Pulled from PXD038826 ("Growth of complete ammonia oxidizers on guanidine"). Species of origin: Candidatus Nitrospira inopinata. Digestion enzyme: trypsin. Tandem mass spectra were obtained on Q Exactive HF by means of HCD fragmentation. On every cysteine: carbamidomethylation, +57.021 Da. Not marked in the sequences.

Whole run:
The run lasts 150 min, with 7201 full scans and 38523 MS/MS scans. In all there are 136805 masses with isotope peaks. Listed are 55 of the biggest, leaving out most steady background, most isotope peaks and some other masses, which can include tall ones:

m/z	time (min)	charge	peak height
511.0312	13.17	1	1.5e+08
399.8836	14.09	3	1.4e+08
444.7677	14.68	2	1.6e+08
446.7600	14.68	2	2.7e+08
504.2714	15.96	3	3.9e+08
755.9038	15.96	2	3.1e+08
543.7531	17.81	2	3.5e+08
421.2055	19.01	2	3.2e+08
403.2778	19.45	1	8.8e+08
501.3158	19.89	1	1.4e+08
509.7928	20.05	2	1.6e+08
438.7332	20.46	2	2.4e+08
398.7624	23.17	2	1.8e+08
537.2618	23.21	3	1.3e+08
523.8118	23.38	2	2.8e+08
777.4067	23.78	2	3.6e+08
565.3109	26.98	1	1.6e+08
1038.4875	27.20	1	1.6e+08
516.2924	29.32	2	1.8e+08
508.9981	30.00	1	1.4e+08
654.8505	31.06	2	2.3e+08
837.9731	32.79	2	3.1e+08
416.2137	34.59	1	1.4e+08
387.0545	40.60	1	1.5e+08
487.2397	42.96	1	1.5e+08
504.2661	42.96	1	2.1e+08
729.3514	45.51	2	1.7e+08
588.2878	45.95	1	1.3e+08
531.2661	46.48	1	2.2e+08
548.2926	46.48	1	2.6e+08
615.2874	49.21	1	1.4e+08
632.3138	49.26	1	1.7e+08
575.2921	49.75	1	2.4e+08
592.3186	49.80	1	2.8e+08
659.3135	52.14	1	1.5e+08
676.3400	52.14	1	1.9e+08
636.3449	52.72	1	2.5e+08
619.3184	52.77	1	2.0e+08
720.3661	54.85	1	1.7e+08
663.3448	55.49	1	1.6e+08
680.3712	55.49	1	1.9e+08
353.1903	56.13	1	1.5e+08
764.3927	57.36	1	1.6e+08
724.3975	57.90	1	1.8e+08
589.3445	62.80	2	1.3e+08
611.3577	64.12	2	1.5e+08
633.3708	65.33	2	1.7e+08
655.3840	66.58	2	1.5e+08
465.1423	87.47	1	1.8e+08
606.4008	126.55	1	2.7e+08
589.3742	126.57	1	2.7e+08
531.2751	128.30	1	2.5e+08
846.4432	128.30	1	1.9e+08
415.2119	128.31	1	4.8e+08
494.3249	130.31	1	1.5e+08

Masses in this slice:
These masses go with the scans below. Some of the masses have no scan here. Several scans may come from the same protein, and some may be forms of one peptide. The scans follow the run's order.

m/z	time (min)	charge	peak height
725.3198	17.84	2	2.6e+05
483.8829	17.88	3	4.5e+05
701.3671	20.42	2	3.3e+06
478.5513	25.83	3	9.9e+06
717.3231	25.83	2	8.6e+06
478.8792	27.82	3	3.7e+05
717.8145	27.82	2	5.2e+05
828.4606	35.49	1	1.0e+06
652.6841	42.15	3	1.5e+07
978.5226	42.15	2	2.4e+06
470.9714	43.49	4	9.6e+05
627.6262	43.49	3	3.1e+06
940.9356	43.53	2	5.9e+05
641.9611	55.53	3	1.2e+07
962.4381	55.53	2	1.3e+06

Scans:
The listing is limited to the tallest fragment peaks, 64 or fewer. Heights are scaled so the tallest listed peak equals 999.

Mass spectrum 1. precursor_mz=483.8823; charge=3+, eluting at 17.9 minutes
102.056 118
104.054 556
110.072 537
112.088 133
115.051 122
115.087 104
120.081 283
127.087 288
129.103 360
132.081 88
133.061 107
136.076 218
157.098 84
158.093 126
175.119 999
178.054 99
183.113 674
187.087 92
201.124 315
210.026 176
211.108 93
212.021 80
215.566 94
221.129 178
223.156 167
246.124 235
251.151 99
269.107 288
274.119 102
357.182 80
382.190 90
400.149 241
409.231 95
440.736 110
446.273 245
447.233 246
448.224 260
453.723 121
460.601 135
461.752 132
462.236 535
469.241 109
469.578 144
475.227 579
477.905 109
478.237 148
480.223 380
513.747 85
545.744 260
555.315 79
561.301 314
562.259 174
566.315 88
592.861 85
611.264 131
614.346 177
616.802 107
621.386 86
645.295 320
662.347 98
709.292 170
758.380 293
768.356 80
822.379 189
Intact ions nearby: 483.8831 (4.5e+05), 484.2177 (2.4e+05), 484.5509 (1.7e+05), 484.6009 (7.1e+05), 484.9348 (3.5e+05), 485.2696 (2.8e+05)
Putative IDs:
#1 EVMMHIM(+15.99)DSNAR | very high
Assignments:
175.119: y1
447.233: y4
562.259: y5
709.292: y6
822.379: y7
480.223: y8++
545.744: y9++
611.264: y10++
158.093: y1-NH3
645.295: y6-CH4SO
758.380: y7-CH4SO
448.224: y8-CH4SO++
513.747: y9-CH4SO++
211.108: b2-H2O
102.056: a1
201.124: a2
382.190: int MHI
400.149: int MMH
104.054: imm(M)
110.072: imm(H)
112.088: imm(R-NH3)

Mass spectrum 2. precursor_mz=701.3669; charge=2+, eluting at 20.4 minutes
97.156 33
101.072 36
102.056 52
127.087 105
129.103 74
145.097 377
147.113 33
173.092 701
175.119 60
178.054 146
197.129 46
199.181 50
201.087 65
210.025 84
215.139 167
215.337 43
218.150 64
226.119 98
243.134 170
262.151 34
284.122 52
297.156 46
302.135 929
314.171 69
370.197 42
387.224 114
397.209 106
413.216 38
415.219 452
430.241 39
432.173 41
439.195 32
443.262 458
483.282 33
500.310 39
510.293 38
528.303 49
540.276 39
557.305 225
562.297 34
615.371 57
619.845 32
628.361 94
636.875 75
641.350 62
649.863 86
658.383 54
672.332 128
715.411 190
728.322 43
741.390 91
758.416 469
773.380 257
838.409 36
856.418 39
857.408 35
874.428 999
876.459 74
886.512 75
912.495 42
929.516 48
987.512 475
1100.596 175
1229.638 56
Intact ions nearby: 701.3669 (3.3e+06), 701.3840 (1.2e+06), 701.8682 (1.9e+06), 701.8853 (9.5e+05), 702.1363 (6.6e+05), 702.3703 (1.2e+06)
Putative IDs:
#1 TAELITTDNPQAK | very high
Assignments:
147.113: y1
218.150: y2
443.262: y4
557.305: y5
672.332: y6
773.380: y7
874.428: y8
987.512: y9
1100.596: y10
1229.638: y11
173.092: b2
302.135: b3
415.219: b4
528.303: b5
129.103: y1-H2O
540.276: y5-NH3
856.418: y8-H2O
857.408: y8-NH3
284.122: b3-H2O
397.209: b4-H2O
510.293: b5-H2O
145.097: a2
387.224: a4
500.310: a5
197.129: int IT-H2O
201.087: int AE
215.139: int IT
226.119: int PQ
243.134: int EL
297.156: int PQA
314.171: int AEL
432.173: int TTDN
101.072: imm(Q)
102.056: imm(E)

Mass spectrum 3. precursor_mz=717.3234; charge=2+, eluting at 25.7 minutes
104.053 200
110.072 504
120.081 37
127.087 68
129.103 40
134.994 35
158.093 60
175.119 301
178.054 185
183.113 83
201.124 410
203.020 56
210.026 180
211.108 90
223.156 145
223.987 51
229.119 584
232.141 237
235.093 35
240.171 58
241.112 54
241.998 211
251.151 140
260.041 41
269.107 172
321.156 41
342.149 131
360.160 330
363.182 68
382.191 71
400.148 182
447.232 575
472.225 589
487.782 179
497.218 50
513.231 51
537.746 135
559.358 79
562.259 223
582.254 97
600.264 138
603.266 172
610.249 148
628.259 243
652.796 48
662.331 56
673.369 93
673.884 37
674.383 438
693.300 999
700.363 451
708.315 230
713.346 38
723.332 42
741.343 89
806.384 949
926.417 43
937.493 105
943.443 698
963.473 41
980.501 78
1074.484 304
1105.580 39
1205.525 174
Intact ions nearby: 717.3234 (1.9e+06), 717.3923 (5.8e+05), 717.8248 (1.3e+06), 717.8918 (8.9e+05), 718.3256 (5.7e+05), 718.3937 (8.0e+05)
Against scan 1, this peptide measures about 15.99 Da lighter. Shared peaks include scan 1's y1, y4 and y5. Moved by the same mass, divided by the ion's charge: scan 1's y6 to 693.300, y7 to 806.384, y8++ to 472.225, y9++ to 537.746, y10++ to 603.266.
Putative IDs:
#1 EVMMHIMDSNAR | very high
Assignments:
175.119: y1
447.232: y4
562.259: y5
693.300: y6
806.384: y7
943.443: y8
472.225: y8++
1074.484: y9
537.746: y9++
1205.525: y10
603.266: y10++
652.796: y11++
229.119: b2
360.160: b3
628.259: b5
741.343: b6
158.093: y1-NH3
926.417: y8-NH3
211.108: b2-H2O
342.149: b3-H2O
610.249: b5-H2O
723.332: b6-H2O
201.124: a2
600.264: a5
713.346: a6
708.315: p-H2O++
223.156: int HI-CO
241.112: int MH-CO
251.151: int HI
269.107: int MH
382.191: int MHI
400.148: int MMH
497.218: int HIMD
513.231: int MMHI
104.053: imm(M)
110.072: imm(H)

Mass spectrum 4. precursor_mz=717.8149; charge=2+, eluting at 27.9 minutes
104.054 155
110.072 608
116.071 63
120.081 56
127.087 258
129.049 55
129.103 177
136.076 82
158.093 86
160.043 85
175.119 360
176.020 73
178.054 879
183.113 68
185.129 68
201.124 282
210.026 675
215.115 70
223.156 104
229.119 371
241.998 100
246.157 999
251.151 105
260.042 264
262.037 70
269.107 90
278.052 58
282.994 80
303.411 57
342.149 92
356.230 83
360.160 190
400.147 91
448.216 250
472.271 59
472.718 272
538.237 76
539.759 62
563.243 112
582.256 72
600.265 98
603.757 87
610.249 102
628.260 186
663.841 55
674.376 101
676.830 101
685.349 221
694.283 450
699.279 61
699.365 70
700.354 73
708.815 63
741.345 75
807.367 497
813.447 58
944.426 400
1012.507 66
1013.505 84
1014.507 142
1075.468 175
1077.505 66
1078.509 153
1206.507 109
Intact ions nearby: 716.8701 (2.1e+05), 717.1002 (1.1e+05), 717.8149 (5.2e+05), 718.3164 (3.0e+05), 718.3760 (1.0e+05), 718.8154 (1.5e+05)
Compared with scan 3, the neutral mass is about 0.98 Da heavier. Shared peaks include that scan's b2, b3, b5, b6 and y1. Shifted by that mass: that scan's y4 to 448.216, y5 to 563.243, y6 to 694.283, y7 to 807.367, y8 to 944.426.
Putative IDs:
#1 EVMMHIMDSN(+0.98)AR | very high
Assignments:
175.119: y1
246.157: y2
448.216: y4
563.243: y5
694.283: y6
807.367: y7
944.426: y8
472.718: y8++
1075.468: y9
538.237: y9++
1206.507: y10
603.757: y10++
229.119: b2
360.160: b3
628.260: b5
741.345: b6
158.093: y1-NH3
342.149: b3-H2O
610.249: b5-H2O
201.124: a2
600.265: a5
708.815: p-H2O++
223.156: int HI-CO
251.151: int HI
269.107: int MH
400.147: int MMH
104.054: imm(M)
110.072: imm(H)

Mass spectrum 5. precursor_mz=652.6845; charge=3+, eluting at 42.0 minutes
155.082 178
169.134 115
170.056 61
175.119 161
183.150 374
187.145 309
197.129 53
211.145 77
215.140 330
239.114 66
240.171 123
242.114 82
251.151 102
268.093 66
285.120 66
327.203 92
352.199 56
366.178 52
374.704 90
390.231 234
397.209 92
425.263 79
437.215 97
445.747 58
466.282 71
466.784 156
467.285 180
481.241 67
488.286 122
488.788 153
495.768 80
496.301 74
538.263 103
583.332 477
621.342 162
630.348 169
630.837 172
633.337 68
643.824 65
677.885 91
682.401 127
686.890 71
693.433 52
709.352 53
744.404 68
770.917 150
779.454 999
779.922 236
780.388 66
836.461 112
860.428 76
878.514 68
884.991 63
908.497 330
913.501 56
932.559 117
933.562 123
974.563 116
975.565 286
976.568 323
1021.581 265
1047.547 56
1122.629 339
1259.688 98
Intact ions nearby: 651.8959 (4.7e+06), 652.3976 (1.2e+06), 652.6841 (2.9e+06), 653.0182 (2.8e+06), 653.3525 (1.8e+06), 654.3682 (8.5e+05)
Putative IDs:
#1 (+43.01)-SGPIADIHTLEPVSAHIR | high
Assignments:
175.119: y1
425.263: y3
496.301: y4
583.332: y5
682.401: y6
779.454: y7
390.231: y7++
908.497: y8
1021.581: y9
1122.629: y10
1259.688: y11
630.348: y11++
686.890: y12++
744.404: y13++
779.922: y14++
836.461: y15++
884.991: y16++
913.501: y17++
285.120: b3
445.747: y8-H2O++
621.342: y11-H2O++
677.885: y12-H2O++
770.917: y14-H2O++
170.056: b2-H2O
155.082: int GP
169.134: int PV-CO
183.150: int PI-CO
187.145: int TL-CO
197.129: int PV
211.145: int PI
215.140: int TL
239.114: int HT
251.151: int IH
352.199: int IHT
366.178: int DIH
397.209: int PIAD
437.215: int ADIH
481.241: int HTLE

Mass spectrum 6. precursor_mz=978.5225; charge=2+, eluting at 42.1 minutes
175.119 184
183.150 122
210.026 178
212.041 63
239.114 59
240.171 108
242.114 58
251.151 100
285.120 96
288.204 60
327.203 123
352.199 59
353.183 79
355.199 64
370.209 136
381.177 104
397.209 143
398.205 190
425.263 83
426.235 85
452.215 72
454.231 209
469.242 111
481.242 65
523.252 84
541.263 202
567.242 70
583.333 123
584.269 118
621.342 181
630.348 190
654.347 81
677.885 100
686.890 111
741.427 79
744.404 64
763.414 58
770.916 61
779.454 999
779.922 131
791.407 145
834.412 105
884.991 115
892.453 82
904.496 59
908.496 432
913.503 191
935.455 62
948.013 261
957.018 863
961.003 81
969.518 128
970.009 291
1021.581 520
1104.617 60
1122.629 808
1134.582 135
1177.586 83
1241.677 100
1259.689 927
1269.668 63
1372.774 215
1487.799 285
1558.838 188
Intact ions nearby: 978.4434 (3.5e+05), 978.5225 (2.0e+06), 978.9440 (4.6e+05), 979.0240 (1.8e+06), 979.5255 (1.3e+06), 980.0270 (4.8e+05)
The same neutral mass as scan 5, at another charge and at about the same time. The peaks in common include that scan's y10, y11, y11++, y12++, y13++, y14++, y16++ and y17++.
Putative IDs:
#1 (+43.01)-SGPIADIHTLEPVSAHIR | moderate
Assignments:
175.119: y1
288.204: y2
425.263: y3
583.333: y5
779.454: y7
908.496: y8
1021.581: y9
1122.629: y10
1259.689: y11
630.348: y11++
1372.774: y12
686.890: y12++
1487.799: y13
744.404: y13++
1558.838: y14
779.922: y14++
884.991: y16++
913.503: y17++
285.120: b3
398.205: b4
469.242: b5
584.269: b6
834.412: b8
935.455: b9
1177.586: b11
1104.617: y10-H2O
1241.677: y11-H2O
621.342: y11-H2O++
677.885: y12-H2O++
770.916: y14-H2O++
904.496: y17-H2O++
370.209: a4
969.518: p-H2O++
970.009: p-NH3++
239.114: int HT
251.151: int IH
352.199: int IHT
355.199: int PVSA
397.209: int PIAD
481.242: int HTLE

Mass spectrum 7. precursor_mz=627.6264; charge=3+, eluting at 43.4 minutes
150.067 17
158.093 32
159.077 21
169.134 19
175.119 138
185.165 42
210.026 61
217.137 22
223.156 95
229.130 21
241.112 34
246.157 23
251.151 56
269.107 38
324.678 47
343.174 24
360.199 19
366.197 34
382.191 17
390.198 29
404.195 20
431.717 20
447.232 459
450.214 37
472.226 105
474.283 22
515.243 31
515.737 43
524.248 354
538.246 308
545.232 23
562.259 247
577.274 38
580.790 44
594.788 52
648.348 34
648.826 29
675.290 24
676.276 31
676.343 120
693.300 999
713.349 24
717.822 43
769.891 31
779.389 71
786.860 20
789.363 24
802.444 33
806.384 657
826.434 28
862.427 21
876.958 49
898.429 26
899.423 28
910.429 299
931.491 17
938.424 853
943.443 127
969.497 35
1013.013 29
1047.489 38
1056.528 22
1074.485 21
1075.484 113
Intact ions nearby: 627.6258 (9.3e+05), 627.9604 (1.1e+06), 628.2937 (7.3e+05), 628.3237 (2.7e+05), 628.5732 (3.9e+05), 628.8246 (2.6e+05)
Relative to scan 3, the neutral mass is about 447.23 Da heavier. Recurring here: that scan's y1, y4, y5, y6, y7, y8, y8++ and y9. Shifted by that mass: that scan's b2 to 676.343 (b6 here), b5 to 1075.484 (b9 here).
Putative IDs:
#1 GSFREVMMHIMDSNAR | very high
Assignments:
175.119: y1
246.157: y2
360.199: y3
447.232: y4
562.259: y5
693.300: y6
806.384: y7
943.443: y8
472.226: y8++
1074.485: y9
577.274: b5
676.343: b6
404.195: b7++
938.424: b8
1075.484: b9
538.246: b9++
594.788: b10++
717.822: b12++
158.093: y1-NH3
229.130: y2-NH3
343.174: y3-NH3
545.232: y5-NH3
675.290: y6-H2O
676.276: y6-NH3
786.860: y13-NH3++
648.348: a6
910.429: a8
1047.489: a9
223.156: int HI-CO
241.112: int MH-CO
251.151: int HI
269.107: int MH
382.191: int MHI

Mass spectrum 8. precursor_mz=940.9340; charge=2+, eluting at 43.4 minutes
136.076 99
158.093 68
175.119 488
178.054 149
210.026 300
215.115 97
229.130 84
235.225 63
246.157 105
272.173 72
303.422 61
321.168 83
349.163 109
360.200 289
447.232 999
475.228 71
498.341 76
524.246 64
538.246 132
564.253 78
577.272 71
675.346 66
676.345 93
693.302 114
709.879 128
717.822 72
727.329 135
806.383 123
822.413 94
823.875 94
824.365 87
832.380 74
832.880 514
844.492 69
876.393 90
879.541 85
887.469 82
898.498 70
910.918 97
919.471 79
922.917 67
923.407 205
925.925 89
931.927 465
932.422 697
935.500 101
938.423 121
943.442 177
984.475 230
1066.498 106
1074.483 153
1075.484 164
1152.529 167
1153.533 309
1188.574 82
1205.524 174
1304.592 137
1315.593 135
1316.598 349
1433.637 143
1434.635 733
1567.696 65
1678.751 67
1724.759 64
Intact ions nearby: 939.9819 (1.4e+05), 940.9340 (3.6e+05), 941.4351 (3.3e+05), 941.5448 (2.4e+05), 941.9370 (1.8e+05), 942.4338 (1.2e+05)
Same neutral mass as scan 7, in a different charge state and at about the same time. Recurring here: scan 7's y1, y2, y3, y4, y6, y7, y8 and y9.
Putative IDs:
#1 GSFREVMMHIMDSNAR | very high
Assignments:
175.119: y1
246.157: y2
360.200: y3
447.232: y4
693.302: y6
806.383: y7
943.442: y8
1074.483: y9
1205.524: y10
1304.592: y11
1433.637: y12
577.272: b5
676.345: b6
938.423: b8
1075.484: b9
538.246: b9++
1188.574: b10
1434.635: b12
717.822: b12++
158.093: y1-NH3
229.130: y2-NH3
931.927: p-H2O++
932.422: p-NH3++

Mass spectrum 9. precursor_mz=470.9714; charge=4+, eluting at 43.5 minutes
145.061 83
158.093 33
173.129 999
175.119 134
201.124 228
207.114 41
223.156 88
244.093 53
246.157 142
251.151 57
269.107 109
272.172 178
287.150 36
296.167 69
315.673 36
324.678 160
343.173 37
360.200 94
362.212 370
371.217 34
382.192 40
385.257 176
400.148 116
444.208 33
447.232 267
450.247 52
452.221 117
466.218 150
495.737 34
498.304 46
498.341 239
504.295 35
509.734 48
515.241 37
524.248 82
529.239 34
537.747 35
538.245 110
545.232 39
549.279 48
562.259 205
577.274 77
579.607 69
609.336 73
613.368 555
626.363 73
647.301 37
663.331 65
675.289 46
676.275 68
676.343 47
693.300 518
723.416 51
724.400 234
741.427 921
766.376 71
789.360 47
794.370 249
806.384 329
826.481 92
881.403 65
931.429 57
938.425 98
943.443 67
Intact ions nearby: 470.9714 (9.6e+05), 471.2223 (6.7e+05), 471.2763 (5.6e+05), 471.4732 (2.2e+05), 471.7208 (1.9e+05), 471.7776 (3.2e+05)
The same neutral mass as scan 7, in a different charge state and at about the same time. Shared peaks include scan 7's y1, y2, y3, y4, y5, y6, y7 and y8.
Putative IDs:
#1 GSFREVMMHIMDSNAR | very high
Assignments:
175.119: y1
246.157: y2
360.200: y3
447.232: y4
562.259: y5
693.300: y6
806.384: y7
943.443: y8
537.747: y9++
579.607: y14+++
145.061: b2
577.274: b5
676.343: b6
938.425: b8
538.245: b9++
158.093: y1-NH3
343.173: y3-NH3
545.232: y5-NH3
675.289: y6-H2O
676.275: y6-NH3
529.239: b9-H2O++
549.279: a5
382.192: int MHI
400.148: int MMH

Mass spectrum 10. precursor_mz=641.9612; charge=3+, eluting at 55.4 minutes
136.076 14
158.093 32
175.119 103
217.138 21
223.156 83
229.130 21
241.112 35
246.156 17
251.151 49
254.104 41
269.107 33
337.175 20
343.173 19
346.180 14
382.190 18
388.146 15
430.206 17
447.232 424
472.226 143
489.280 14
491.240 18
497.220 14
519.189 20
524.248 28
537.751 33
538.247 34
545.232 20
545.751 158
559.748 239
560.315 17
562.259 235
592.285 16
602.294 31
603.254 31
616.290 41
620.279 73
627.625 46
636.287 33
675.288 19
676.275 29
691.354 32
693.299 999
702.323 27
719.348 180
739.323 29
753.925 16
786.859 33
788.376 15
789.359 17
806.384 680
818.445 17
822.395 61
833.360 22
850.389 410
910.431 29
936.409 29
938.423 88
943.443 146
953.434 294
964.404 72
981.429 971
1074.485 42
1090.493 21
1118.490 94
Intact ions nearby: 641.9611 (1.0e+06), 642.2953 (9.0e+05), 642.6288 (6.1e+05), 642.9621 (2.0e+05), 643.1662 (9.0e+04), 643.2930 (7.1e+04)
Against scan 7, this peptide measures about 43.00 Da heavier. Recurring here: that scan's y2, y4, y5, y6, y7, y8, y8++ and y9. Moved by the same mass, divided by the ion's charge: scan 7's b5 to 620.279, b6 to 719.348, b8 to 981.429, b9 to 1118.490, b9++ to 559.748.
Putative IDs:
#1 (+43.01)-GSFREVMMHIMDSNAR | high
Assignments:
175.119: y1
246.156: y2
447.232: y4
562.259: y5
693.299: y6
806.384: y7
943.443: y8
472.226: y8++
1074.485: y9
491.240: b4
620.279: b5
719.348: b6
850.389: b7
981.429: b8
1118.490: b9
559.748: b9++
616.290: b10++
739.323: b12++
158.093: y1-NH3
229.130: y2-NH3
343.173: y3-NH3
430.206: y4-NH3
545.232: y5-NH3
675.288: y6-H2O
676.275: y6-NH3
788.376: y7-H2O
789.359: y7-NH3
786.859: y13-NH3++
702.323: b6-NH3
833.360: b7-NH3
964.404: b8-NH3
592.285: a5
691.354: a6
822.395: a7
953.434: a8
1090.493: a9
636.287: p-NH3+++
223.156: int HI-CO
241.112: int MH-CO
251.151: int HI
269.107: int MH
382.190: int MHI
388.146: int DSNA
497.220: int HIMD

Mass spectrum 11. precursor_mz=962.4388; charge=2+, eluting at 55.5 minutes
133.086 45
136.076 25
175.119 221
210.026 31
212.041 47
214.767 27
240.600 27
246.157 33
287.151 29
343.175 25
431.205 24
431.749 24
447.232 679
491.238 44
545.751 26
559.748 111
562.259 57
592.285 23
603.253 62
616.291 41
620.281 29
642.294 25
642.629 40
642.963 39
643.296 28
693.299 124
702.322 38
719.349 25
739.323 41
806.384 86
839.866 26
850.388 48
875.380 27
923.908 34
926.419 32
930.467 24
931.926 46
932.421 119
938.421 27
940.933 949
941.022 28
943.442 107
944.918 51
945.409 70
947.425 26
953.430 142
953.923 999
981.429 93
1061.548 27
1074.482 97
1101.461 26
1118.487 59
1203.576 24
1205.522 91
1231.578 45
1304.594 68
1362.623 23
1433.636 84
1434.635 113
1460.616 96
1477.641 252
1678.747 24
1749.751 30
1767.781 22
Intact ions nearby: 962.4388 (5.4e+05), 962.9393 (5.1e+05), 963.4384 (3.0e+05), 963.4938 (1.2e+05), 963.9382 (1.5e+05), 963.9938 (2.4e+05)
Putative IDs:
#1 (+43.01)-GSFREVMMHIMDSNAR | low
Assignments:
175.119: y1
246.157: y2
447.232: y4
562.259: y5
693.299: y6
806.384: y7
943.442: y8
1074.482: y9
1205.522: y10
1304.594: y11
1433.636: y12
491.238: b4
620.281: b5
719.349: b6
850.388: b7
981.429: b8
1118.487: b9
559.748: b9++
1231.578: b10
616.291: b10++
1362.623: b11
1477.641: b12
739.323: b12++
839.866: b14++
1749.751: b15
875.380: b15++
343.175: y3-NH3
926.419: y8-NH3
702.322: b6-NH3
1101.461: b9-NH3
1460.616: b12-NH3
592.285: a5
1203.576: a10
953.430: p-H2O++
953.923: p-NH3++
1434.635: y12 iso1

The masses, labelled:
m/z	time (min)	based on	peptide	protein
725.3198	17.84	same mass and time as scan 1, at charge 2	EVMMHIM(+15.99)DSNAR	Plastocyanin-like domain-containing protein (A0A0S4KVS0)
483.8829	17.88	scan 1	EVMMHIM(+15.99)DSNAR	Plastocyanin-like domain-containing protein (A0A0S4KVS0)
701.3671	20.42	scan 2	TAELITTDNPQAK	Plastocyanin-like domain-containing protein (A0A0S4KVS0)
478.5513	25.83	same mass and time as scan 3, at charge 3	EVMMHIMDSNAR	Plastocyanin-like domain-containing protein (A0A0S4KVS0)
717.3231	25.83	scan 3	EVMMHIMDSNAR	Plastocyanin-like domain-containing protein (A0A0S4KVS0)
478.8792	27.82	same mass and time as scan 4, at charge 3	EVMMHIMDSN(+0.98)AR	Plastocyanin-like domain-containing protein (A0A0S4KVS0)
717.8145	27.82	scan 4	EVMMHIMDSN(+0.98)AR	Plastocyanin-like domain-containing protein (A0A0S4KVS0)
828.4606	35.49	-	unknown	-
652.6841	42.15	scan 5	(+43.01)-SGPIADIHTLEPVSAHIR	Plastocyanin-like domain-containing protein (A0A0S4KVS0)
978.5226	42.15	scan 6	(+43.01)-SGPIADIHTLEPVSAHIR (uncertain)	Plastocyanin-like domain-containing protein (A0A0S4KVS0), if the peptide is right
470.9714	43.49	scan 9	GSFREVMMHIMDSNAR	Plastocyanin-like domain-containing protein (A0A0S4KVS0)
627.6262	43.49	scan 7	GSFREVMMHIMDSNAR	Plastocyanin-like domain-containing protein (A0A0S4KVS0)
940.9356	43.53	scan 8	GSFREVMMHIMDSNAR	Plastocyanin-like domain-containing protein (A0A0S4KVS0)
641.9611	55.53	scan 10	(+43.01)-GSFREVMMHIMDSNAR	Plastocyanin-like domain-containing protein (A0A0S4KVS0)
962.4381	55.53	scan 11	(+43.01)-GSFREVMMHIMDSNAR (only a guess)	Plastocyanin-like domain-containing protein (A0A0S4KVS0), if the peptide is right

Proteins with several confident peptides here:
- Scans 1, 2, 3, 4, 5, 7, 8, 9 and 10: 4 peptides of Plastocyanin-like domain-containing protein (NITINOP_0723, A0A0S4KVS0, Candidatus Nitrospira). These scans cover residues 950-996 of its 1577 residues. Scans 6 and 11 may belong here too.